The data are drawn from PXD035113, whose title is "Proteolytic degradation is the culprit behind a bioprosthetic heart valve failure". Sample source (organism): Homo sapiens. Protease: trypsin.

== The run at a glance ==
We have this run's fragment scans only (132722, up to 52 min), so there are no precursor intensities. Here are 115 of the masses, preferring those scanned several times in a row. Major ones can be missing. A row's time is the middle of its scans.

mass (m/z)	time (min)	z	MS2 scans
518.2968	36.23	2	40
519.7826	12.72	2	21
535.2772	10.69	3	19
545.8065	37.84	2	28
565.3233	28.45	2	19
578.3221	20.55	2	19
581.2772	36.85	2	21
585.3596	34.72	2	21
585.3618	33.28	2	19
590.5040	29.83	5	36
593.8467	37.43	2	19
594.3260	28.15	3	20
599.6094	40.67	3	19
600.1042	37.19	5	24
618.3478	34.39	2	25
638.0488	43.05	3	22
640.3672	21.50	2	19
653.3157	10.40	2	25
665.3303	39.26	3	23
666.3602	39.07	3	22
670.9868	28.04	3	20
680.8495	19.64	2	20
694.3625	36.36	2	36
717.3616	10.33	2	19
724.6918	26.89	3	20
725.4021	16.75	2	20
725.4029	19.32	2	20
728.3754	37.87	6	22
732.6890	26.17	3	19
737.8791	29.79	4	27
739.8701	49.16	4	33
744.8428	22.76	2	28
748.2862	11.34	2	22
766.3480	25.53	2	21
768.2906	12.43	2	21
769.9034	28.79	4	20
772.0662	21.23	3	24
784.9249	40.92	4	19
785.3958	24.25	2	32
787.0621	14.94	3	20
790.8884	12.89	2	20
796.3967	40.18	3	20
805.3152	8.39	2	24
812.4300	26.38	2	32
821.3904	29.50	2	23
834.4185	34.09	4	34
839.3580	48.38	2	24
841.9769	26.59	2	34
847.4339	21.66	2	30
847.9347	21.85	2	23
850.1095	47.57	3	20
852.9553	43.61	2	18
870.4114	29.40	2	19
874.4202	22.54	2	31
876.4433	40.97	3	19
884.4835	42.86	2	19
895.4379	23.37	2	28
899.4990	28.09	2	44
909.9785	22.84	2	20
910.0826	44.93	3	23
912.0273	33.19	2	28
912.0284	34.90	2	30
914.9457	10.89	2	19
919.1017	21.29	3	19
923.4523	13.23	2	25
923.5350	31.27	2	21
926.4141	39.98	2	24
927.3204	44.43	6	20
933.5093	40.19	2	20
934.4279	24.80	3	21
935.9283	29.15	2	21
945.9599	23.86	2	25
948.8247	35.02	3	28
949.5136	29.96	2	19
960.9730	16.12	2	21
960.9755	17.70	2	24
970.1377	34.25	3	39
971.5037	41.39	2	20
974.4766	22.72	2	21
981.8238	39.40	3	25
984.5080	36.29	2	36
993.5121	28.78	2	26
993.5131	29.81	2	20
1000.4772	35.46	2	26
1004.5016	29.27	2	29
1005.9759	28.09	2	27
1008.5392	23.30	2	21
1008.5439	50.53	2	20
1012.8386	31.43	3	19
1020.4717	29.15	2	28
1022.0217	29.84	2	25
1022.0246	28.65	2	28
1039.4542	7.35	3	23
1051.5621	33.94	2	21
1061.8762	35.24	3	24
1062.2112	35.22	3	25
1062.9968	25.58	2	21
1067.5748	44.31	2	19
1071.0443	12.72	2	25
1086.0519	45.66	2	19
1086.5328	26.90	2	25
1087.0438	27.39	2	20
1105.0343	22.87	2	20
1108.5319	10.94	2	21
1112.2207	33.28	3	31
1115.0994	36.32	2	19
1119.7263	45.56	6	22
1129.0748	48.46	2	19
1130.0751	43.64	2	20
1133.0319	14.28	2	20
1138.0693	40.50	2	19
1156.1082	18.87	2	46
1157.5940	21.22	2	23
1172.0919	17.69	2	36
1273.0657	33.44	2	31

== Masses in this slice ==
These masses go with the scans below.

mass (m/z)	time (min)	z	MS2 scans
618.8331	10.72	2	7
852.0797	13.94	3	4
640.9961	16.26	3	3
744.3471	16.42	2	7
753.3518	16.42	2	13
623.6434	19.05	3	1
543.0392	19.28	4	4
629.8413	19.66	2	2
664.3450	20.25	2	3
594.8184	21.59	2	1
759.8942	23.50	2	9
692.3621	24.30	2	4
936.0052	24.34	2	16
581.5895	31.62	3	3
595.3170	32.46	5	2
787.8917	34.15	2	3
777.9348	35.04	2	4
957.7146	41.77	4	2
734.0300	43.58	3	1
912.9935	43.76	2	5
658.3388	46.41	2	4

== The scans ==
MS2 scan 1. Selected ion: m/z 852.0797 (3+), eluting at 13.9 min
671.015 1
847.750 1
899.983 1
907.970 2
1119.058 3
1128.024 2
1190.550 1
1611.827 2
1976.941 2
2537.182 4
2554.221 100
Peptide call: C(+57.02)SAPEPSQKPPGKPC(+57.02)PGLAYEQR
Confidence in the match: 0.60
Not ruled out: -
Fragment annotation:
671.015 1 ?
847.750 1 ?
899.983 1 ?
907.970 2 ?
1119.058 3 ?
1128.024 2 ?
1190.550 1 y10
1611.827 2 ?
1976.941 2 ?
2537.182 4 ?
2554.221 100 prec

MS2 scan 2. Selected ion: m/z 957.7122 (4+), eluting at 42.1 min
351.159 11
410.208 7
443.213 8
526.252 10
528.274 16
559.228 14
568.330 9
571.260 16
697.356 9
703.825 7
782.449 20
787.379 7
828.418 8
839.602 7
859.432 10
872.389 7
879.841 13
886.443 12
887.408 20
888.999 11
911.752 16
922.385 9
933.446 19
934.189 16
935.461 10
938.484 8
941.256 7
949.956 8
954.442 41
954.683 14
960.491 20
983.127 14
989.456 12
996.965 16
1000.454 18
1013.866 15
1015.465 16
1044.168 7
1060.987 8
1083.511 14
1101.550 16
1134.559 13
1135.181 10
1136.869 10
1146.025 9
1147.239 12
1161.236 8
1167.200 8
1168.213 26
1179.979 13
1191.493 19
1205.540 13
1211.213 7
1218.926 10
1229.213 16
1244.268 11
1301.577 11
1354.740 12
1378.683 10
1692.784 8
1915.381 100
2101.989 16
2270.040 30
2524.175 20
Peptide call: TPEVTC(+57.02)VVVDVSHEDPEVQFKW(+15.99)YVDGVEVHNAK
Confidence in the match: 0.20
Not ruled out: TPEVTC(+57.02)VVVDVSHEDP(+15.99)EVQFKWYVDGVEVHNAK (confidence 0.10)
Fragment annotation (first sequence):
351.159 11 ?
410.208 7 ?
443.213 8 ?
526.252 10 ?
528.274 16 b5
559.228 14 ?
568.330 9 y5
571.260 16 ?
697.356 9 y6
703.825 7 ?
782.449 20 ?
787.379 7 b7
828.418 8 ?
839.602 7 ?
859.432 10 ?
872.389 7 ?
879.841 13 ?
886.443 12 b8
887.408 20 ?
888.999 11 ?
911.752 16 ?
922.385 9 ?
933.446 19 ?
934.189 16 ?
935.461 10 ?
938.484 8 ?
941.256 7 ?
949.956 8 ?
954.442 41 ?
954.683 14 ?
960.491 20 ?
983.127 14 ?
989.456 12 ?
996.965 16 b18(2+)
1000.454 18 ?
1013.866 15 ?
1015.465 16 ?
1044.168 7 ?
1060.987 8 b19(2+)
1083.511 14 ?
1101.550 16 ?
1134.559 13 y29(3+)
1135.181 10 ?
1136.869 10 ?
1146.025 9 ?
1147.239 12 ?
1161.236 8 ?
1167.200 8 ?
1168.213 26 ?
1179.979 13 ?
1191.493 19 ?
1205.540 13 ?
1211.213 7 ?
1218.926 10 ?
1229.213 16 ?
1244.268 11 ?
1301.577 11 ?
1354.740 12 ?
1378.683 10 ?
1692.784 8 y29-17(2+)
1915.381 100 ?
2101.989 16 ?
2270.040 30 ?
2524.175 20 y21-18

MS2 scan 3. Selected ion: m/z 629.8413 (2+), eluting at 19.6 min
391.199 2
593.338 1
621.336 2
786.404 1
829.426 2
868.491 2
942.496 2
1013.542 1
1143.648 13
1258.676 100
Peptide call: DLALAIRDSER
Confidence in the match: 0.60
Not ruled out: -
Fragment annotation:
391.199 2 y3
593.338 1 ?
621.336 2 prec-17(2+)
786.404 1 ?
829.426 2 y7-17
868.491 2 b8
942.496 2 y8-17
1013.542 1 y9-17
1143.648 13 y10
1258.676 100 prec

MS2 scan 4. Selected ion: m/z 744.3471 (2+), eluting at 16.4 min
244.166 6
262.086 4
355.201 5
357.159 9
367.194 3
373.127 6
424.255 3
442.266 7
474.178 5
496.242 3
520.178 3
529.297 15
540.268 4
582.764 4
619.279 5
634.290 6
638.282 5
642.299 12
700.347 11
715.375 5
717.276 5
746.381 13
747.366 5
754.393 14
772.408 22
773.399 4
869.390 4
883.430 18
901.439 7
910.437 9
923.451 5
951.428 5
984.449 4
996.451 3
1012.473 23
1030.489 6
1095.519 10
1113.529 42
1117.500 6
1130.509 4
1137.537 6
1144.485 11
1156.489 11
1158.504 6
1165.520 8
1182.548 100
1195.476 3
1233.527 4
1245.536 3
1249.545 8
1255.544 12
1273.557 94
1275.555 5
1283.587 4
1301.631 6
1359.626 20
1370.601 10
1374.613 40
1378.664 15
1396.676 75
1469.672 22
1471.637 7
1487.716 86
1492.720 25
Peptide call: ITC(+57.02)T(-18.01)EEGWSPTPK
Confidence in the match: 0.75
Not ruled out: ITC(+57.02)TE(-18.01)EGWSPTPK (confidence 0.10)
Fragment annotation (first sequence):
244.166 6 y2
262.086 4 ?
355.201 5 ?
357.159 9 b3-18
367.194 3 ?
373.127 6 ?
424.255 3 y4-18
442.266 7 y4
474.178 5 ?
496.242 3 ?
520.178 3 ?
529.297 15 y5
540.268 4 ?
582.764 4 ?
619.279 5 ?
634.290 6 ?
638.282 5 ?
642.299 12 ?
700.347 11 ?
715.375 5 y6
717.276 5 ?
746.381 13 ?
747.366 5 ?
754.393 14 y7-18
772.408 22 y7
773.399 4 ?
869.390 4 ?
883.430 18 y8-18
901.439 7 y8
910.437 9 ?
923.451 5 ?
951.428 5 ?
984.449 4 ?
996.451 3 ?
1012.473 23 y9-18
1030.489 6 y9
1095.519 10 y10-18
1113.529 42 y10
1117.500 6 ?
1130.509 4 ?
1137.537 6 ?
1144.485 11 ?
1156.489 11 ?
1158.504 6 ?
1165.520 8 ?
1182.548 100 ?
1195.476 3 ?
1233.527 4 ?
1245.536 3 ?
1249.545 8 ?
1255.544 12 y11-18
1273.557 94 y11
1275.555 5 ?
1283.587 4 ?
1301.631 6 ?
1359.626 20 ?
1370.601 10 ?
1374.613 40 y12
1378.664 15 ?
1396.676 75 ?
1469.672 22 ?
1471.637 7 ?
1487.716 86 ?
1492.720 25 ?

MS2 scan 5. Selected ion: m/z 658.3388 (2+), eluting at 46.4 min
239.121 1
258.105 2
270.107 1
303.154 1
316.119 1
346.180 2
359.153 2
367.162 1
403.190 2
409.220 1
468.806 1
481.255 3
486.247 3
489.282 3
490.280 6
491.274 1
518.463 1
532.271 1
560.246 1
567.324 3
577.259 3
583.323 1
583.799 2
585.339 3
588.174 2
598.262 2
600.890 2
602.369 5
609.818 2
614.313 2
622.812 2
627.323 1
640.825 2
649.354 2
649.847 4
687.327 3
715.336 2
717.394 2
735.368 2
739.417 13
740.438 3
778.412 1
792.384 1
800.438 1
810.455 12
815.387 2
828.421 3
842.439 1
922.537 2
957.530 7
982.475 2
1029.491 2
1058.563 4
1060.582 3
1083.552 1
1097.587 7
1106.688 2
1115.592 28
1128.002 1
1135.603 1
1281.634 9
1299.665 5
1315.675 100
Peptide call: AEGTFAHLSNLR
Confidence in the match: 0.99
Not ruled out: -
Fragment annotation:
239.121 1 ?
258.105 2 b3
270.107 1 ?
303.154 1 ?
316.119 1 ?
346.180 2 ?
359.153 2 b4
367.162 1 ?
403.190 2 ?
409.220 1 internal-AHLS
468.806 1 ?
481.255 3 ?
486.247 3 ?
489.282 3 y4
490.280 6 ?
491.274 1 ?
518.463 1 ?
532.271 1 ?
560.246 1 ?
567.324 3 ?
577.259 3 b6
583.323 1 ?
583.799 2 ?
585.339 3 y5-17
588.174 2 ?
598.262 2 ?
600.890 2 ?
602.369 5 y5
609.818 2 ?
614.313 2 y11-17(2+)
622.812 2 y11(2+)
627.323 1 ?
640.825 2 ?
649.354 2 ?
649.847 4 ?
687.327 3 ?
715.336 2 ?
717.394 2 ?
735.368 2 ?
739.417 13 y6
740.438 3 ?
778.412 1 ?
792.384 1 ?
800.438 1 ?
810.455 12 y7
815.387 2 ?
828.421 3 ?
842.439 1 ?
922.537 2 ?
957.530 7 y8
982.475 2 ?
1029.491 2 ?
1058.563 4 y9
1060.582 3 ?
1083.552 1 ?
1097.587 7 y10-18
1106.688 2 ?
1115.592 28 y10
1128.002 1 ?
1135.603 1 ?
1281.634 9 ?
1299.665 5 ?
1315.675 100 prec

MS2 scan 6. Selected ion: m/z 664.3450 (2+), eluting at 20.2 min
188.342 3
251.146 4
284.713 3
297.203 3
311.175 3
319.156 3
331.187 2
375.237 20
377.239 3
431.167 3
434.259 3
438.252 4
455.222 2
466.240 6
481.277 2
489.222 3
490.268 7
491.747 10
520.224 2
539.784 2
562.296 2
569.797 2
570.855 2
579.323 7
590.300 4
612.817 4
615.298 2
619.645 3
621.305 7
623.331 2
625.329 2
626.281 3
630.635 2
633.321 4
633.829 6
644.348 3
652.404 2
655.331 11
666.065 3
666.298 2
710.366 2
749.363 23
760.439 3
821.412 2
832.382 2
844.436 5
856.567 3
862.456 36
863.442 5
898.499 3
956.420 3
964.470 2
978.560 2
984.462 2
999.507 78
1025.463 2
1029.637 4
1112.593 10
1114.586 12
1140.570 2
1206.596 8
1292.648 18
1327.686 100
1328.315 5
Peptide call: NTLHLQMN(+0.98)SLR
Confidence in the match: 0.99
Not ruled out: -
Fragment annotation:
188.342 3 ?
251.146 4 ?
284.713 3 ?
297.203 3 ?
311.175 3 b3-18
319.156 3 ?
331.187 2 ?
375.237 20 y3
377.239 3 ?
431.167 3 ?
434.259 3 ?
438.252 4 ?
455.222 2 ?
466.240 6 b4
481.277 2 ?
489.222 3 ?
490.268 7 y4
491.747 10 y8-17(2+)
520.224 2 ?
539.784 2 ?
562.296 2 b5-17
569.797 2 ?
570.855 2 ?
579.323 7 b5
590.300 4 ?
612.817 4 ?
615.298 2 ?
619.645 3 ?
621.305 7 y5
623.331 2 ?
625.329 2 ?
626.281 3 ?
630.635 2 ?
633.321 4 ?
633.829 6 ?
644.348 3 ?
652.404 2 ?
655.331 11 ?
666.065 3 ?
666.298 2 ?
710.366 2 ?
749.363 23 y6
760.439 3 ?
821.412 2 ?
832.382 2 ?
844.436 5 y7-18
856.567 3 ?
862.456 36 y7
863.442 5 ?
898.499 3 ?
956.420 3 ?
964.470 2 ?
978.560 2 ?
984.462 2 ?
999.507 78 y8
1025.463 2 ?
1029.637 4 ?
1112.593 10 y9
1114.586 12 ?
1140.570 2 ?
1206.596 8 ?
1292.648 18 ?
1327.686 100 prec
1328.315 5 ?

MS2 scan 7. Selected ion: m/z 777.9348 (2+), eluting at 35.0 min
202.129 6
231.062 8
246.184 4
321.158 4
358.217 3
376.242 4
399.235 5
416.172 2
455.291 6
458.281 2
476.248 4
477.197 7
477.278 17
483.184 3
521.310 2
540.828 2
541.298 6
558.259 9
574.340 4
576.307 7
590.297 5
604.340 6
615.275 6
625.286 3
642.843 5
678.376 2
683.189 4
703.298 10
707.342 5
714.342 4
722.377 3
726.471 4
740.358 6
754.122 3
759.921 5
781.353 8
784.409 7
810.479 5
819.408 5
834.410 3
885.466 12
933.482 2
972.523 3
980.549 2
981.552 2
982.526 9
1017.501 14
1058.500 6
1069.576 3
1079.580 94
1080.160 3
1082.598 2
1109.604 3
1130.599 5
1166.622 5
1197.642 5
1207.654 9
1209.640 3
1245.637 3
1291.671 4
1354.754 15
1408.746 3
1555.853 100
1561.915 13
Peptide call: SIFKPFIFVDDVK
Confidence in the match: 0.99
Not ruled out: -
Fragment annotation:
202.129 6 ?
231.062 8 ?
246.184 4 y2
321.158 4 ?
358.217 3 ?
376.242 4 ?
399.235 5 ?
416.172 2 ?
455.291 6 ?
458.281 2 b4-18
476.248 4 ?
477.197 7 internal-FVDD
477.278 17 ?
483.184 3 ?
521.310 2 ?
540.828 2 ?
541.298 6 ?
558.259 9 ?
574.340 4 ?
576.307 7 ?
590.297 5 ?
604.340 6 y10(2+)
615.275 6 ?
625.286 3 ?
642.843 5 ?
678.376 2 ?
683.189 4 ?
703.298 10 ?
707.342 5 ?
714.342 4 ?
722.377 3 y6
726.471 4 ?
740.358 6 ?
754.122 3 ?
759.921 5 ?
781.353 8 ?
784.409 7 ?
810.479 5 ?
819.408 5 ?
834.410 3 ?
885.466 12 ?
933.482 2 ?
972.523 3 ?
980.549 2 b8
981.552 2 b8 M+1
982.526 9 y8
1017.501 14 ?
1058.500 6 ?
1069.576 3 ?
1079.580 94 y9
1080.160 3 ?
1082.598 2 ?
1109.604 3 ?
1130.599 5 ?
1166.622 5 ?
1197.642 5 ?
1207.654 9 y10
1209.640 3 ?
1245.637 3 ?
1291.671 4 b11-18
1354.754 15 y11
1408.746 3 b12
1555.853 100 ?
1561.915 13 ?

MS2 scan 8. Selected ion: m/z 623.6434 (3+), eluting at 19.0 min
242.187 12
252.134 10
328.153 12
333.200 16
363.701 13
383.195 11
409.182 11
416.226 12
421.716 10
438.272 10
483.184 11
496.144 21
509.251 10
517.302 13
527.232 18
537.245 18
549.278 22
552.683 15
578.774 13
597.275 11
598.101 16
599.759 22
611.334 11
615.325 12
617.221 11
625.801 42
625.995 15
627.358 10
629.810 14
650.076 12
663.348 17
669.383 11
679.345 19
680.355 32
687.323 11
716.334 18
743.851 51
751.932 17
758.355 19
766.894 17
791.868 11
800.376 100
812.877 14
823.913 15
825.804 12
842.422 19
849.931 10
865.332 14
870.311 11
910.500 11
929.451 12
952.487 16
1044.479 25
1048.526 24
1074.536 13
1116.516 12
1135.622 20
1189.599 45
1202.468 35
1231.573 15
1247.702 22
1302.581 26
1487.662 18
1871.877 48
Peptide call: (+57.02)-IVLGQEQDSYGGKFDR
Confidence in the match: 0.40
Not ruled out: -
Fragment annotation:
242.187 12 a2
252.134 10 ?
328.153 12 ?
333.200 16 ?
363.701 13 ?
383.195 11 ?
409.182 11 ?
416.226 12 ?
421.716 10 y7(2+)
438.272 10 ?
483.184 11 ?
496.144 21 ?
509.251 10 ?
517.302 13 ?
527.232 18 ?
537.245 18 ?
549.278 22 ?
552.683 15 ?
578.774 13 ?
597.275 11 ?
598.101 16 ?
599.759 22 ?
611.334 11 ?
615.325 12 ?
617.221 11 ?
625.801 42 ?
625.995 15 ?
627.358 10 ?
629.810 14 ?
650.076 12 ?
663.348 17 ?
669.383 11 ?
679.345 19 y6
680.355 32 b6-17
687.323 11 ?
716.334 18 ?
743.851 51 ?
751.932 17 ?
758.355 19 ?
766.894 17 ?
791.868 11 y14-17(2+)
800.376 100 y14(2+)
812.877 14 ?
823.913 15 ?
825.804 12 ?
842.422 19 y7
849.931 10 ?
865.332 14 ?
870.311 11 ?
910.500 11 ?
929.451 12 y8
952.487 16 ?
1044.479 25 y9
1048.526 24 ?
1074.536 13 ?
1116.516 12 ?
1135.622 20 ?
1189.599 45 ?
1202.468 35 ?
1231.573 15 ?
1247.702 22 ?
1302.581 26 ?
1487.662 18 ?
1871.877 48 ?

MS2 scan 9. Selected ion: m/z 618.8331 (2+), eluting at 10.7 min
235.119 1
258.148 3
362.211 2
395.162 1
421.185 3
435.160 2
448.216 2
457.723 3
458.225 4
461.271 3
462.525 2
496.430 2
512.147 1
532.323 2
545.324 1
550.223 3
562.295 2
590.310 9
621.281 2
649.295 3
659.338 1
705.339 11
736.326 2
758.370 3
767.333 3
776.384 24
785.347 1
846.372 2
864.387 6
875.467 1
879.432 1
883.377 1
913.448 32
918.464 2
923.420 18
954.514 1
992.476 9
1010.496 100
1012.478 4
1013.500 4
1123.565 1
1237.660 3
Peptide call: LLPHAN(+0.98)EVSQK
Confidence in the match: 0.99
Not ruled out: -
Fragment annotation:
235.119 1 internal-PH
258.148 3 y2-17
362.211 2 ?
395.162 1 ?
421.185 3 internal-PHAN(+0.98)
435.160 2 ?
448.216 2 y8-18(2+)
457.723 3 ?
458.225 4 ?
461.271 3 y4
462.525 2 ?
496.430 2 ?
512.147 1 ?
532.323 2 b5
545.324 1 ?
550.223 3 internal-PHAN(+0.98)E
562.295 2 y10(2+)
590.310 9 y5
621.281 2 ?
649.295 3 internal-PHAN(+0.98)EV
659.338 1 ?
705.339 11 y6
736.326 2 ?
758.370 3 b7-18
767.333 3 ?
776.384 24 b7
785.347 1 ?
846.372 2 ?
864.387 6 ?
875.467 1 b8
879.432 1 ?
883.377 1 ?
913.448 32 y8
918.464 2 ?
923.420 18 ?
954.514 1 ?
992.476 9 y9-18
1010.496 100 y9
1012.478 4 ?
1013.500 4 ?
1123.565 1 y10
1237.660 3 ?

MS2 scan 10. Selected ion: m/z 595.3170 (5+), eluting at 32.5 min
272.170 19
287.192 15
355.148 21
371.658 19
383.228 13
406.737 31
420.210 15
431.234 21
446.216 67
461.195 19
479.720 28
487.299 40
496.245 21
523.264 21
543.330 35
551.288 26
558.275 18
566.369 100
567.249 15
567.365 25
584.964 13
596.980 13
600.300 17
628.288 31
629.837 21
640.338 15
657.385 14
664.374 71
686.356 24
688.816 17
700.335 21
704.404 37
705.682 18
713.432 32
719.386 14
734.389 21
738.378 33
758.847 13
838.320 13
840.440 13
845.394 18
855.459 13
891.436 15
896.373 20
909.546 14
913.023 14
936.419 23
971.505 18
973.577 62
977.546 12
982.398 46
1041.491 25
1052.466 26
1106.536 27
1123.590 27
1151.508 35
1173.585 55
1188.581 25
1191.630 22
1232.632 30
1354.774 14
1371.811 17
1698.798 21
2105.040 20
Peptide call: KTHTC(+57.02)PPC(+57.02)PAPELLGGPSVFLFPPKPK
Confidence in the match: 0.85
Not ruled out: -
Fragment annotation:
272.170 19 ?
287.192 15 ?
355.148 21 ?
371.658 19 ?
383.228 13 ?
406.737 31 ?
420.210 15 ?
431.234 21 ?
446.216 67 ?
461.195 19 ?
479.720 28 ?
487.299 40 y8(2+)
496.245 21 ?
523.264 21 ?
543.330 35 ?
551.288 26 ?
558.275 18 ?
566.369 100 y5
567.249 15 b10-17(2+)
567.365 25 ?
584.964 13 ?
596.980 13 ?
600.300 17 ?
628.288 31 b5
629.837 21 ?
640.338 15 ?
657.385 14 y12(2+)
664.374 71 y19(3+)
686.356 24 ?
688.816 17 b12(2+)
700.335 21 ?
704.404 37 ?
705.682 18 ?
713.432 32 y6
719.386 14 ?
734.389 21 ?
738.378 33 ?
758.847 13 ?
838.320 13 ?
840.440 13 ?
845.394 18 ?
855.459 13 ?
891.436 15 ?
896.373 20 ?
909.546 14 ?
913.023 14 ?
936.419 23 ?
971.505 18 ?
973.577 62 y8
977.546 12 ?
982.398 46 ?
1041.491 25 ?
1052.466 26 ?
1106.536 27 ?
1123.590 27 ?
1151.508 35 ?
1173.585 55 ?
1188.581 25 ?
1191.630 22 ?
1232.632 30 ?
1354.774 14 ?
1371.811 17 ?
1698.798 21 b16-18
2105.040 20 ?

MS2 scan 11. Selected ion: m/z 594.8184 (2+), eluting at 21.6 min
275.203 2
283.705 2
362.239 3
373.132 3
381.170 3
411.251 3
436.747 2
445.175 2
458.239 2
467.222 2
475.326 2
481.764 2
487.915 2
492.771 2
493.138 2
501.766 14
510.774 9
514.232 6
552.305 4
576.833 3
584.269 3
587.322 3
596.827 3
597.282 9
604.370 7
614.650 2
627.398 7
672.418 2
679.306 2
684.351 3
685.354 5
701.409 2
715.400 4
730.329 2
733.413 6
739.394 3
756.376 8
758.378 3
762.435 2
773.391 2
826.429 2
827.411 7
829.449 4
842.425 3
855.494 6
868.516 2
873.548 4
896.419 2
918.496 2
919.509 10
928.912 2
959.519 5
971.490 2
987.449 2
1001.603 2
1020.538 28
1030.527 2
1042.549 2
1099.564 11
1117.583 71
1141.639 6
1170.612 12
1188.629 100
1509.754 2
Peptide call: APTWEELSKK
Confidence in the match: 0.99
Not ruled out: -
Fragment annotation:
275.203 2 ?
283.705 2 ?
362.239 3 y3
373.132 3 ?
381.170 3 ?
411.251 3 ?
436.747 2 ?
445.175 2 internal-WEE
458.239 2 ?
467.222 2 ?
475.326 2 y4
481.764 2 ?
487.915 2 ?
492.771 2 ?
493.138 2 ?
501.766 14 y8-18(2+)
510.774 9 y8(2+)
514.232 6 internal-PTWE
552.305 4 ?
576.833 3 ?
584.269 3 ?
587.322 3 ?
596.827 3 ?
597.282 9 ?
604.370 7 y5
614.650 2 ?
627.398 7 ?
672.418 2 ?
679.306 2 ?
684.351 3 ?
685.354 5 ?
701.409 2 ?
715.400 4 y6-18
730.329 2 ?
733.413 6 y6
739.394 3 ?
756.376 8 ?
758.378 3 ?
762.435 2 ?
773.391 2 ?
826.429 2 ?
827.411 7 ?
829.449 4 ?
842.425 3 ?
855.494 6 ?
868.516 2 ?
873.548 4 ?
896.419 2 b8-18
918.496 2 ?
919.509 10 ?
928.912 2 ?
959.519 5 ?
971.490 2 ?
987.449 2 ?
1001.603 2 ?
1020.538 28 y8
1030.527 2 ?
1042.549 2 ?
1099.564 11 ?
1117.583 71 y9
1141.639 6 ?
1170.612 12 ?
1188.629 100 prec
1509.754 2 ?

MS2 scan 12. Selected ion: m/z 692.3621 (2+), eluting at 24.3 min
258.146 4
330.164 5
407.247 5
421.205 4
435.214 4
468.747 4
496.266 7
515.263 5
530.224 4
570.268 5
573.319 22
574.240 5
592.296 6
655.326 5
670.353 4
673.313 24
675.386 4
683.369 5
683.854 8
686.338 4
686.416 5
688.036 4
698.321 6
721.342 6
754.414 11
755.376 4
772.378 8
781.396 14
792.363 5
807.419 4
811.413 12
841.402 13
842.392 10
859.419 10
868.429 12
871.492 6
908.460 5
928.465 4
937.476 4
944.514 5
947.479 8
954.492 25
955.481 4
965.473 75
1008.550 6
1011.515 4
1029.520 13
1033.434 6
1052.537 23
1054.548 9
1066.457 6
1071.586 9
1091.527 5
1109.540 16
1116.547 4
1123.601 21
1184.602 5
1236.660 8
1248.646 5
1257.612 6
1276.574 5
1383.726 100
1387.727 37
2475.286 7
Peptide call: FLDHNALPDTLK
Confidence in the match: 0.65
Not ruled out: -
Fragment annotation:
258.146 4 ?
330.164 5 ?
407.247 5 ?
421.205 4 ?
435.214 4 ?
468.747 4 ?
496.266 7 y9-17(2+)
515.263 5 ?
530.224 4 ?
570.268 5 ?
573.319 22 y5
574.240 5 ?
592.296 6 ?
655.326 5 ?
670.353 4 ?
673.313 24 ?
675.386 4 ?
683.369 5 prec-18(2+)
683.854 8 prec-17(2+)
686.338 4 ?
686.416 5 y6
688.036 4 ?
698.321 6 b6
721.342 6 ?
754.414 11 ?
755.376 4 ?
772.378 8 ?
781.396 14 ?
792.363 5 ?
807.419 4 ?
811.413 12 b7
841.402 13 ?
842.392 10 ?
859.419 10 ?
868.429 12 ?
871.492 6 y8
908.460 5 b8
928.465 4 ?
937.476 4 ?
944.514 5 ?
947.479 8 ?
954.492 25 ?
955.481 4 ?
965.473 75 ?
1008.550 6 y9
1011.515 4 ?
1029.520 13 ?
1033.434 6 ?
1052.537 23 ?
1054.548 9 ?
1066.457 6 ?
1071.586 9 ?
1091.527 5 ?
1109.540 16 ?
1116.547 4 ?
1123.601 21 ?
1184.602 5 ?
1236.660 8 y11
1248.646 5 ?
1257.612 6 ?
1276.574 5 ?
1383.726 100 prec
1387.727 37 ?
2475.286 7 ?

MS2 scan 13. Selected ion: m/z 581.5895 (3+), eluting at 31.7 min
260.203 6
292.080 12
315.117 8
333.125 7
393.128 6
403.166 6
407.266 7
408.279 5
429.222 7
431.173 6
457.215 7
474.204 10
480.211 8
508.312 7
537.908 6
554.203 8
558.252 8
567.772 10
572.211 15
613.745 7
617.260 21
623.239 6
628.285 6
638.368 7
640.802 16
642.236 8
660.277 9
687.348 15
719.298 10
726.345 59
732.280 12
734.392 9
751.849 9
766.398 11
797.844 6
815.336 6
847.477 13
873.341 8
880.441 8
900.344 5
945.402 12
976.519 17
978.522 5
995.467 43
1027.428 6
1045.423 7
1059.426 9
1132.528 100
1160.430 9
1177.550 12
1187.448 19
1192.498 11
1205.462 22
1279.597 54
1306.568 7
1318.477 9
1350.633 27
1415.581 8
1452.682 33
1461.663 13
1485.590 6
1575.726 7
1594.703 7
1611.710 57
Peptide call: MC(+57.02)TAFHDNEETFLK
Confidence in the match: 0.99
Not ruled out: -
Fragment annotation:
260.203 6 ?
292.080 12 b2
315.117 8 ?
333.125 7 internal-C(+57.02)TA
393.128 6 b3
403.166 6 ?
407.266 7 y3
408.279 5 ?
429.222 7 ?
431.173 6 ?
457.215 7 ?
474.204 10 ?
480.211 8 ?
508.312 7 y4
537.908 6 y13(3+)
554.203 8 ?
558.252 8 y9-17(2+)
567.772 10 ?
572.211 15 ?
613.745 7 ?
617.260 21 ?
623.239 6 ?
628.285 6 ?
638.368 7 ?
640.802 16 ?
642.236 8 ?
660.277 9 ?
687.348 15 ?
719.298 10 ?
726.345 59 y12(2+)
732.280 12 ?
734.392 9 ?
751.849 9 ?
766.398 11 y6
797.844 6 y13-17(2+)
815.336 6 ?
847.477 13 ?
873.341 8 ?
880.441 8 y7
900.344 5 ?
945.402 12 ?
976.519 17 ?
978.522 5 ?
995.467 43 y8
1027.428 6 ?
1045.423 7 ?
1059.426 9 ?
1132.528 100 y9
1160.430 9 ?
1177.550 12 ?
1187.448 19 ?
1192.498 11 ?
1205.462 22 ?
1279.597 54 y10
1306.568 7 ?
1318.477 9 b11-18
1350.633 27 y11
1415.581 8 ?
1452.682 33 ?
1461.663 13 ?
1485.590 6 ?
1575.726 7 ?
1594.703 7 ?
1611.710 57 y13

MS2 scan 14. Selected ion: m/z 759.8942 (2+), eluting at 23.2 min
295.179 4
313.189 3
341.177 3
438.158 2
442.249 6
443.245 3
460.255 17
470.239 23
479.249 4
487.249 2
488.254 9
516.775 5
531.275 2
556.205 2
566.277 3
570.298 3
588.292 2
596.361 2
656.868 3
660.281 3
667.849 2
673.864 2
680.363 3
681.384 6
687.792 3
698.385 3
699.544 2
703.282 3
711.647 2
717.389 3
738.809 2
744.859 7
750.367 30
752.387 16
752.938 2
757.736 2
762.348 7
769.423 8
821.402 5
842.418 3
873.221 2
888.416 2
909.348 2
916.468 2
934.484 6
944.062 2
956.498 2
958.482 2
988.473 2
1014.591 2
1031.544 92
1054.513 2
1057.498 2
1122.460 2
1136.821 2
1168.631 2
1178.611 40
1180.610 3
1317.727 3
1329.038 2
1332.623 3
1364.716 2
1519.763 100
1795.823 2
Peptide call: GPSVFPLAPSSKSTSG
Confidence in the match: 0.99
Not ruled out: -
Fragment annotation:
295.179 4 ?
313.189 3 a4
341.177 3 b4
438.158 2 ?
442.249 6 ?
443.245 3 ?
460.255 17 a5
470.239 23 b5-18
479.249 4 y5
487.249 2 internal-PSSKS
488.254 9 b5
516.775 5 ?
531.275 2 ?
556.205 2 ?
566.277 3 y6
570.298 3 ?
588.292 2 ?
596.361 2 ?
656.868 3 ?
660.281 3 ?
667.849 2 ?
673.864 2 y14-18(2+)
680.363 3 ?
681.384 6 ?
687.792 3 ?
698.385 3 b7
699.544 2 ?
703.282 3 ?
711.647 2 ?
717.389 3 ?
738.809 2 ?
744.859 7 ?
750.367 30 y8
752.387 16 ?
752.938 2 ?
757.736 2 ?
762.348 7 ?
769.423 8 b8
821.402 5 y9
842.418 3 ?
873.221 2 ?
888.416 2 ?
909.348 2 ?
916.468 2 y10-18
934.484 6 y10
944.062 2 ?
956.498 2 ?
958.482 2 ?
988.473 2 ?
1014.591 2 ?
1031.544 92 y11
1054.513 2 ?
1057.498 2 ?
1122.460 2 ?
1136.821 2 ?
1168.631 2 b12
1178.611 40 y12
1180.610 3 ?
1317.727 3 ?
1329.038 2 ?
1332.623 3 ?
1364.716 2 y14
1519.763 100 ?
1795.823 2 ?

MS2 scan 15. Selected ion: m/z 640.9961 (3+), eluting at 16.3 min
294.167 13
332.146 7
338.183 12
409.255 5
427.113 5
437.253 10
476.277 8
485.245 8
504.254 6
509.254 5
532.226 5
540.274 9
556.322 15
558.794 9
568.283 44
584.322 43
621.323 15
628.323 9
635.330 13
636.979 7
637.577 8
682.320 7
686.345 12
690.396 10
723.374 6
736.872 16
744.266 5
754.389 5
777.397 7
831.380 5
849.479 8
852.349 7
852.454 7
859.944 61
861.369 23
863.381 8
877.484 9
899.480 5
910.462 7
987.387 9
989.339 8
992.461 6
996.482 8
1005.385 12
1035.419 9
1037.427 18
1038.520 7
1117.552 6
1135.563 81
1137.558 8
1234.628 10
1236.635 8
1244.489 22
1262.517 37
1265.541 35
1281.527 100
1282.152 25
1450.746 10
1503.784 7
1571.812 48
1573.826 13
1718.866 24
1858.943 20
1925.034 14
Peptide call: TTFVTHVPC(+57.02)TSC(+57.02)AAIKK
Confidence in the match: 0.99
Not ruled out: -
Fragment annotation:
294.167 13 ?
332.146 7 ?
338.183 12 internal-VTH
409.255 5 ?
427.113 5 ?
437.253 10 internal-VTHV
476.277 8 ?
485.245 8 ?
504.254 6 ?
509.254 5 ?
532.226 5 ?
540.274 9 ?
556.322 15 ?
558.794 9 ?
568.283 44 y10(2+)
584.322 43 ?
621.323 15 ?
628.323 9 ?
635.330 13 prec-17(3+)
636.979 7 ?
637.577 8 ?
682.320 7 ?
686.345 12 y12(2+)
690.396 10 y6
723.374 6 ?
736.872 16 y13(2+)
744.266 5 ?
754.389 5 ?
777.397 7 y14-18(2+)
831.380 5 ?
849.479 8 ?
852.349 7 ?
852.454 7 ?
859.944 61 y15(2+)
861.369 23 ?
863.381 8 ?
877.484 9 ?
899.480 5 ?
910.462 7 y16(2+)
987.387 9 ?
989.339 8 ?
992.461 6 ?
996.482 8 ?
1005.385 12 ?
1035.419 9 ?
1037.427 18 ?
1038.520 7 y9
1117.552 6 y10-18
1135.563 81 y10
1137.558 8 ?
1234.628 10 y11
1236.635 8 ?
1244.489 22 ?
1262.517 37 ?
1265.541 35 ?
1281.527 100 ?
1282.152 25 ?
1450.746 10 ?
1503.784 7 ?
1571.812 48 y14
1573.826 13 ?
1718.866 24 y15
1858.943 20 ?
1925.034 14 ?

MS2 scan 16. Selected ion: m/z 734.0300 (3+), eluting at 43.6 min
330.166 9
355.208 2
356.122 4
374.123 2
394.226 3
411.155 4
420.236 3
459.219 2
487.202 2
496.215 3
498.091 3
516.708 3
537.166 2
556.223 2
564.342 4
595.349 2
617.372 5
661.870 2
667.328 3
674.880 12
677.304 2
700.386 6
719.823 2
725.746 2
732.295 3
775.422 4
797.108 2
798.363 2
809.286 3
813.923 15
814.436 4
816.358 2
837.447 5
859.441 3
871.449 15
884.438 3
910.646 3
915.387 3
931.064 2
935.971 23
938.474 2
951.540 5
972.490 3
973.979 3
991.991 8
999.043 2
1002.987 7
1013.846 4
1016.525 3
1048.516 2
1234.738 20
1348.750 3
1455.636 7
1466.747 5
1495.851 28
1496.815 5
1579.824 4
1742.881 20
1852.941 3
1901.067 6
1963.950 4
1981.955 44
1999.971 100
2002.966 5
Peptide call: SLEEDMFDGLILHHLFQR
Confidence in the match: 0.90
Not ruled out: -
Fragment annotation:
330.166 9 b3
355.208 2 ?
356.122 4 ?
374.123 2 internal-EED
394.226 3 ?
411.155 4 ?
420.236 3 ?
459.219 2 ?
487.202 2 internal-LEED
496.215 3 ?
498.091 3 ?
516.708 3 ?
537.166 2 ?
556.223 2 b5-18
564.342 4 ?
595.349 2 ?
617.372 5 y10(2+)
661.870 2 ?
667.328 3 y16(3+)
674.880 12 y11(2+)
677.304 2 ?
700.386 6 y5
719.823 2 ?
725.746 2 ?
732.295 3 ?
775.422 4 ?
797.108 2 ?
798.363 2 ?
809.286 3 ?
813.923 15 y13(2+)
814.436 4 ?
816.358 2 ?
837.447 5 y6
859.441 3 ?
871.449 15 y14(2+)
884.438 3 ?
910.646 3 ?
915.387 3 ?
931.064 2 ?
935.971 23 y15(2+)
938.474 2 ?
951.540 5 ?
972.490 3 ?
973.979 3 ?
991.991 8 y16-17(2+)
999.043 2 ?
1002.987 7 ?
1013.846 4 ?
1016.525 3 ?
1048.516 2 y17-17(2+)
1234.738 20 ?
1348.750 3 y11
1455.636 7 ?
1466.747 5 ?
1495.851 28 ?
1496.815 5 ?
1579.824 4 ?
1742.881 20 ?
1852.941 3 y15-18
1901.067 6 ?
1963.950 4 ?
1981.955 44 y16-18
1999.971 100 y16
2002.966 5 ?

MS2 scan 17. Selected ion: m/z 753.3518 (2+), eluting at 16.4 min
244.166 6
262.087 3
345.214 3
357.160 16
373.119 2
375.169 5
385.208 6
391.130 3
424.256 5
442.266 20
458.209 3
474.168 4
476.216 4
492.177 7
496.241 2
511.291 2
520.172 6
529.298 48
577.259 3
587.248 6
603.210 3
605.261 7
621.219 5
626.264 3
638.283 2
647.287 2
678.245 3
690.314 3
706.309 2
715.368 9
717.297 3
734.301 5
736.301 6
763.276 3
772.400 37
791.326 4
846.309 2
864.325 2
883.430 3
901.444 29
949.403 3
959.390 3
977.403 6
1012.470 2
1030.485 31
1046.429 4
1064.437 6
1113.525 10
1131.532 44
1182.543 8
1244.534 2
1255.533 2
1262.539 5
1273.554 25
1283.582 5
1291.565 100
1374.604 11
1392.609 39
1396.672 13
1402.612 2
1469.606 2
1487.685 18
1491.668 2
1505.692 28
Peptide call: ITC(+57.02)TEEGWSPTPK
Confidence in the match: 0.99
Not ruled out: -
Fragment annotation:
244.166 6 y2
262.087 3 internal-TC(+57.02)
345.214 3 y3
357.160 16 b3-18
373.119 2 internal-C(+57.02)TE-18
375.169 5 b3
385.208 6 ?
391.130 3 internal-C(+57.02)TE
424.256 5 y4-18
442.266 20 y4
458.209 3 b4-18
474.168 4 ?
476.216 4 b4
492.177 7 internal-TC(+57.02)TE
496.241 2 ?
511.291 2 y5-18
520.172 6 internal-C(+57.02)TEE
529.298 48 y5
577.259 3 ?
587.248 6 b5-18
603.210 3 ?
605.261 7 b5
621.219 5 ?
626.264 3 ?
638.283 2 ?
647.287 2 ?
678.245 3 ?
690.314 3 ?
706.309 2 a6
715.368 9 ?
717.297 3 ?
734.301 5 b6
736.301 6 ?
763.276 3 ?
772.400 37 y7
791.326 4 b7
846.309 2 ?
864.325 2 ?
883.430 3 y8-18
901.444 29 y8
949.403 3 a8
959.390 3 b8-18
977.403 6 b8
1012.470 2 y9-18
1030.485 31 y9
1046.429 4 b9-18
1064.437 6 b9
1113.525 10 y10-18
1131.532 44 y10
1182.543 8 ?
1244.534 2 b11-18
1255.533 2 ?
1262.539 5 b11
1273.554 25 y11-18
1283.582 5 ?
1291.565 100 y11
1374.604 11 y12-18
1392.609 39 y12
1396.672 13 ?
1402.612 2 ?
1469.606 2 ?
1487.685 18 ?
1491.668 2 ?
1505.692 28 prec

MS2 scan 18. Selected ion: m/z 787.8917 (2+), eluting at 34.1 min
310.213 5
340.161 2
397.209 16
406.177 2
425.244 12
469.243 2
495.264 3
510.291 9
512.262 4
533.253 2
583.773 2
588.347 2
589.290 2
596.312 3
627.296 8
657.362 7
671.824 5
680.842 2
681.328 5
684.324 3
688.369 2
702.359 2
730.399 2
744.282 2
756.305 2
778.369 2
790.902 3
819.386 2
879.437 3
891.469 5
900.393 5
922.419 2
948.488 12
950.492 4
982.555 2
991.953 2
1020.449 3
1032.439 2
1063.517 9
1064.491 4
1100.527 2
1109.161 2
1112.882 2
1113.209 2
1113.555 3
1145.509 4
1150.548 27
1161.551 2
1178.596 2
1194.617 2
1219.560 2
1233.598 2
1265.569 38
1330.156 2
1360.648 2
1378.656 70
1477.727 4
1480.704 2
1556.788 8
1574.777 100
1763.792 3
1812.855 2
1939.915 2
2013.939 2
Peptide call: PVLDSDGSFFLYSK
Confidence in the match: 0.99
Not ruled out: -
Fragment annotation:
310.213 5 b3
340.161 2 ?
397.209 16 y3
406.177 2 ?
425.244 12 b4
469.243 2 ?
495.264 3 internal-SFFL
510.291 9 y4
512.262 4 ?
533.253 2 ?
583.773 2 ?
588.347 2 ?
589.290 2 ?
596.312 3 ?
627.296 8 b6
657.362 7 y5
671.824 5 ?
680.842 2 ?
681.328 5 y12-17(2+)
684.324 3 b7
688.369 2 ?
702.359 2 ?
730.399 2 ?
744.282 2 ?
756.305 2 ?
778.369 2 ?
790.902 3 ?
819.386 2 ?
879.437 3 ?
891.469 5 y7
900.393 5 ?
922.419 2 ?
948.488 12 y8
950.492 4 ?
982.555 2 ?
991.953 2 ?
1020.449 3 ?
1032.439 2 ?
1063.517 9 y9
1064.491 4 ?
1100.527 2 ?
1109.161 2 ?
1112.882 2 ?
1113.209 2 ?
1113.555 3 ?
1145.509 4 ?
1150.548 27 y10
1161.551 2 ?
1178.596 2 b11
1194.617 2 ?
1219.560 2 ?
1233.598 2 ?
1265.569 38 y11
1330.156 2 ?
1360.648 2 y12-18
1378.656 70 y12
1477.727 4 y13
1480.704 2 ?
1556.788 8 ?
1574.777 100 prec
1763.792 3 ?
1812.855 2 ?
1939.915 2 ?
2013.939 2 ?

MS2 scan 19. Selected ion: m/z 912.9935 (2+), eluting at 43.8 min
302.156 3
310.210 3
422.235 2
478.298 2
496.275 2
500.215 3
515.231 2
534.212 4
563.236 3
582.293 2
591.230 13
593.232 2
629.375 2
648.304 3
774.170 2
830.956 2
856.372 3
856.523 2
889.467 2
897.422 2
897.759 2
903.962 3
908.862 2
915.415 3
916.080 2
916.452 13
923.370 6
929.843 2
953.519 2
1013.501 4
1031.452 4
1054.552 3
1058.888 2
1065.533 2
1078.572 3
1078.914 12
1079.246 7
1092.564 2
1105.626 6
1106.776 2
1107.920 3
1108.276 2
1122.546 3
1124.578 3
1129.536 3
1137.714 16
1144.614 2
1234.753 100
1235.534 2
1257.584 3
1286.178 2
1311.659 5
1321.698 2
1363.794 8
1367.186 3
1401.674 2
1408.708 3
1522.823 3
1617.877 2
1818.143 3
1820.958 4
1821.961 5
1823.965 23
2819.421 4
Peptide call: VMAC(+57.02)EPPALVELVAAVR
Confidence in the match: 0.90
Not ruled out: -
Fragment annotation:
302.156 3 b3
310.210 3 ?
422.235 2 ?
478.298 2 ?
496.275 2 ?
500.215 3 ?
515.231 2 ?
534.212 4 ?
563.236 3 a5
582.293 2 ?
591.230 13 b5
593.232 2 ?
629.375 2 ?
648.304 3 ?
774.170 2 ?
830.956 2 ?
856.372 3 b8
856.523 2 y8
889.467 2 ?
897.422 2 ?
897.759 2 ?
903.962 3 ?
908.862 2 ?
915.415 3 ?
916.080 2 ?
916.452 13 ?
923.370 6 ?
929.843 2 ?
953.519 2 ?
1013.501 4 ?
1031.452 4 ?
1054.552 3 ?
1058.888 2 ?
1065.533 2 ?
1078.572 3 ?
1078.914 12 ?
1079.246 7 ?
1092.564 2 ?
1105.626 6 ?
1106.776 2 ?
1107.920 3 ?
1108.276 2 ?
1122.546 3 ?
1124.578 3 ?
1129.536 3 ?
1137.714 16 y11
1144.614 2 ?
1234.753 100 y12
1235.534 2 ?
1257.584 3 ?
1286.178 2 ?
1311.659 5 ?
1321.698 2 ?
1363.794 8 y13
1367.186 3 ?
1401.674 2 ?
1408.708 3 ?
1522.823 3 ?
1617.877 2 ?
1818.143 3 ?
1820.958 4 ?
1821.961 5 ?
1823.965 23 ?
2819.421 4 ?

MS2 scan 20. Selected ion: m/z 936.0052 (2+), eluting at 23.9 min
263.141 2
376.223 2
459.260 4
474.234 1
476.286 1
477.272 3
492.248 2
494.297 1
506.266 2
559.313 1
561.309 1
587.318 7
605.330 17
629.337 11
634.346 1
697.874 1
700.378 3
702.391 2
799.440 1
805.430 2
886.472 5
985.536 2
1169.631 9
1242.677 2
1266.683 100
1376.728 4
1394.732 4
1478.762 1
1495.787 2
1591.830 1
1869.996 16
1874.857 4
Peptide call: YVLTQPPSVSVAPGQTAR
Confidence in the match: 0.99
Not ruled out: -
Fragment annotation:
263.141 2 b2
376.223 2 b3
459.260 4 b4-18
474.234 1 ?
476.286 1 ?
477.272 3 b4
492.248 2 ?
494.297 1 ?
506.266 2 ?
559.313 1 ?
561.309 1 ?
587.318 7 b5-18
605.330 17 b5
629.337 11 y6
634.346 1 ?
697.874 1 y14(2+)
700.378 3 y7
702.391 2 b6
799.440 1 b7
805.430 2 ?
886.472 5 b8
985.536 2 b9
1169.631 9 y12
1242.677 2 b12
1266.683 100 y13
1376.728 4 y14-18
1394.732 4 y14
1478.762 1 y15-17
1495.787 2 y15
1591.830 1 y16-17
1869.996 16 ?
1874.857 4 ?

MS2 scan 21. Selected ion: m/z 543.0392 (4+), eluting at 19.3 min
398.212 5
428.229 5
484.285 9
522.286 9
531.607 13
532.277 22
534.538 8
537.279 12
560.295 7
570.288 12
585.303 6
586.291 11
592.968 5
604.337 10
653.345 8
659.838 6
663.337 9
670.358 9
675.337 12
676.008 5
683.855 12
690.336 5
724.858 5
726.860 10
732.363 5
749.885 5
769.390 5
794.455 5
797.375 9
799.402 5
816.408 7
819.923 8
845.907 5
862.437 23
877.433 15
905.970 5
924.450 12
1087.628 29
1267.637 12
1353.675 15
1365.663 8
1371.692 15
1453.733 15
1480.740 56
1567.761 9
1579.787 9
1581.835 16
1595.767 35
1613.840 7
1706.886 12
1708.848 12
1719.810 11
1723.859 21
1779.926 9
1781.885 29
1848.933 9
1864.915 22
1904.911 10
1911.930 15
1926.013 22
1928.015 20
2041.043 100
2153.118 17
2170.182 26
Peptide call: KDVGRPQPGRENFQNWLK
Confidence in the match: 0.90
Not ruled out: -
Fragment annotation:
398.212 5 ?
428.229 5 internal-DVGR
484.285 9 ?
522.286 9 ?
531.607 13 ?
532.277 22 ?
534.538 8 ?
537.279 12 b14(3+)
560.295 7 ?
570.288 12 ?
585.303 6 ?
586.291 11 ?
592.968 5 ?
604.337 10 ?
653.345 8 ?
659.838 6 ?
663.337 9 ?
670.358 9 ?
675.337 12 ?
676.008 5 ?
683.855 12 ?
690.336 5 ?
724.858 5 ?
726.860 10 ?
732.363 5 ?
749.885 5 y12-18(2+)
769.390 5 ?
794.455 5 ?
797.375 9 ?
799.402 5 ?
816.408 7 ?
819.923 8 ?
845.907 5 ?
862.437 23 b15(2+)
877.433 15 ?
905.970 5 ?
924.450 12 ?
1087.628 29 ?
1267.637 12 ?
1353.675 15 ?
1365.663 8 ?
1371.692 15 y11-17
1453.733 15 ?
1480.740 56 ?
1567.761 9 ?
1579.787 9 ?
1581.835 16 ?
1595.767 35 ?
1613.840 7 ?
1706.886 12 ?
1708.848 12 ?
1719.810 11 ?
1723.859 21 b15
1779.926 9 ?
1781.885 29 ?
1848.933 9 ?
1864.915 22 ?
1904.911 10 ?
1911.930 15 ?
1926.013 22 y16
1928.015 20 ?
2041.043 100 y17
2153.118 17 ?
2170.182 26 ?

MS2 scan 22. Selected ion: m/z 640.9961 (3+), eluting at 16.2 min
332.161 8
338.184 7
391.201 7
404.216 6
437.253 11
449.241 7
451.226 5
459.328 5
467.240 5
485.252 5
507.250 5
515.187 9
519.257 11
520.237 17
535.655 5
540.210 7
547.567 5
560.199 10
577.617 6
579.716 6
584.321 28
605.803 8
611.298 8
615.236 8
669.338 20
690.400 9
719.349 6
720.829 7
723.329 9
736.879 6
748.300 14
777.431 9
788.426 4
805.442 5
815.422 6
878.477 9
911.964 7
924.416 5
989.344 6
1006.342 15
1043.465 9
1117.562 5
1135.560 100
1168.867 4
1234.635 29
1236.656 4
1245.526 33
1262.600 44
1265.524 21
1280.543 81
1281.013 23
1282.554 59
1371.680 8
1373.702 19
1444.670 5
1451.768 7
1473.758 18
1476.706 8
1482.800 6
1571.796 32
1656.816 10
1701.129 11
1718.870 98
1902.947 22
The same precursor as scan 15 and at about the same time. Shared peaks include that scan's y6, y10, y11, y13(2+), y14 and y15.
Peptide call: TTFVTHVPC(+57.02)TSC(+57.02)AAIKK
Confidence in the match: 0.99
Not ruled out: -
Fragment annotation:
332.161 8 b3-18
338.184 7 internal-VTH
391.201 7 ?
404.216 6 ?
437.253 11 internal-VTHV
449.241 7 b4
451.226 5 ?
459.328 5 y4
467.240 5 ?
485.252 5 internal-FVTH
507.250 5 ?
515.187 9 ?
519.257 11 ?
520.237 17 ?
535.655 5 ?
540.210 7 ?
547.567 5 ?
560.199 10 ?
577.617 6 ?
579.716 6 ?
584.321 28 ?
605.803 8 ?
611.298 8 ?
615.236 8 ?
669.338 20 b6-18
690.400 9 y6
719.349 6 ?
720.829 7 ?
723.329 9 ?
736.879 6 y13(2+)
748.300 14 ?
777.431 9 y7
788.426 4 ?
805.442 5 ?
815.422 6 ?
878.477 9 y8
911.964 7 ?
924.416 5 ?
989.344 6 ?
1006.342 15 ?
1043.465 9 ?
1117.562 5 y10-18
1135.560 100 y10
1168.867 4 ?
1234.635 29 y11
1236.656 4 ?
1245.526 33 ?
1262.600 44 ?
1265.524 21 ?
1280.543 81 ?
1281.013 23 ?
1282.554 59 ?
1371.680 8 y12
1373.702 19 ?
1444.670 5 ?
1451.768 7 ?
1473.758 18 ?
1476.706 8 ?
1482.800 6 ?
1571.796 32 y14
1656.816 10 ?
1701.129 11 ?
1718.870 98 y15
1902.947 22 ?

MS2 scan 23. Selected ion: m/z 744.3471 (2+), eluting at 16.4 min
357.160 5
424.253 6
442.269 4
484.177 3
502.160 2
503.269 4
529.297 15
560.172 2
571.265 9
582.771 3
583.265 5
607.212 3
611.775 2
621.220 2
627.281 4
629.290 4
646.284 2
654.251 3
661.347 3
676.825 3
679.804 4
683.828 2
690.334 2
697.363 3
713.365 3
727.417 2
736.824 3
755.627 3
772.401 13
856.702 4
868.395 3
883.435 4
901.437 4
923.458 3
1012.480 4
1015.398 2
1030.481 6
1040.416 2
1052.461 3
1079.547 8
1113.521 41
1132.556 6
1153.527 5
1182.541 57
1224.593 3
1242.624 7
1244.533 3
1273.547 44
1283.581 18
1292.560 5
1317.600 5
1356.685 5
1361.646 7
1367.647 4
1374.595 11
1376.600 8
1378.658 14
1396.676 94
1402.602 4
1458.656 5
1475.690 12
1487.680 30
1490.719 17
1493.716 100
Compared with scan 17, this peptide measures about 18.01 Da lighter. The peaks in common include scan 17's y4, y5, y7, y8 and y9. Shifted by that mass: that scan's b11 to 1244.533, y10 to 1113.521, y11 to 1273.547, y12 to 1374.595.
Peptide call: ITC(+57.02)T(-18.01)EEGWSPTPK
Confidence in the match: 0.90
Not ruled out: -
Fragment annotation:
357.160 5 b3-18
424.253 6 y4-18
442.269 4 y4
484.177 3 ?
502.160 2 internal-C(+57.02)T(-18.01)EE
503.269 4 ?
529.297 15 y5
560.172 2 ?
571.265 9 ?
582.771 3 ?
583.265 5 ?
607.212 3 ?
611.775 2 ?
621.220 2 ?
627.281 4 ?
629.290 4 ?
646.284 2 ?
654.251 3 ?
661.347 3 ?
676.825 3 ?
679.804 4 ?
683.828 2 ?
690.334 2 ?
697.363 3 y6-18
713.365 3 ?
727.417 2 ?
736.824 3 ?
755.627 3 ?
772.401 13 y7
856.702 4 ?
868.395 3 ?
883.435 4 y8-18
901.437 4 y8
923.458 3 ?
1012.480 4 y9-18
1015.398 2 ?
1030.481 6 y9
1040.416 2 ?
1052.461 3 ?
1079.547 8 ?
1113.521 41 y10
1132.556 6 ?
1153.527 5 ?
1182.541 57 ?
1224.593 3 ?
1242.624 7 ?
1244.533 3 b11
1273.547 44 y11
1283.581 18 ?
1292.560 5 ?
1317.600 5 ?
1356.685 5 ?
1361.646 7 ?
1367.647 4 ?
1374.595 11 y12
1376.600 8 ?
1378.658 14 ?
1396.676 94 ?
1402.602 4 ?
1458.656 5 ?
1475.690 12 ?
1487.680 30 prec
1490.719 17 ?
1493.716 100 ?

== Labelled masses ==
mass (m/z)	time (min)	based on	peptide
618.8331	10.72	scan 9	LLPHAN(+0.98)EVSQK
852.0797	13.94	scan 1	C(+57.02)SAPEPSQKPPGKPC(+57.02)PGLAYEQR (uncertain)
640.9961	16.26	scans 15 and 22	TTFVTHVPC(+57.02)TSC(+57.02)AAIKK
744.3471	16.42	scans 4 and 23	ITC(+57.02)T(-18.01)EEGWSPTPK
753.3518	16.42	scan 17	ITC(+57.02)TEEGWSPTPK
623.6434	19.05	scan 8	(+57.02)-IVLGQEQDSYGGKFDR (only a guess)
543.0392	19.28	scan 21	KDVGRPQPGRENFQNWLK
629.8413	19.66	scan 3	DLALAIRDSER (uncertain)
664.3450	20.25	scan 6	NTLHLQMN(+0.98)SLR
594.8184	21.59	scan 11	APTWEELSKK
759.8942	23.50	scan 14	GPSVFPLAPSSKSTSG
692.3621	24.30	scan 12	FLDHNALPDTLK (uncertain)
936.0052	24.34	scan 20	YVLTQPPSVSVAPGQTAR
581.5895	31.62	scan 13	MC(+57.02)TAFHDNEETFLK
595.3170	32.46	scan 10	KTHTC(+57.02)PPC(+57.02)PAPELLGGPSVFLFPPKPK
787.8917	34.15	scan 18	PVLDSDGSFFLYSK
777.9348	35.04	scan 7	SIFKPFIFVDDVK
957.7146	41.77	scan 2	TPEVTC(+57.02)VVVDVSHEDPEVQFKW(+15.99)YVDGVEVHNAK (only a guess)
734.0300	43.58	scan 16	SLEEDMFDGLILHHLFQR
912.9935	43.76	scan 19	VMAC(+57.02)EPPALVELVAAVR
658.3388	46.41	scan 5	AEGTFAHLSNLR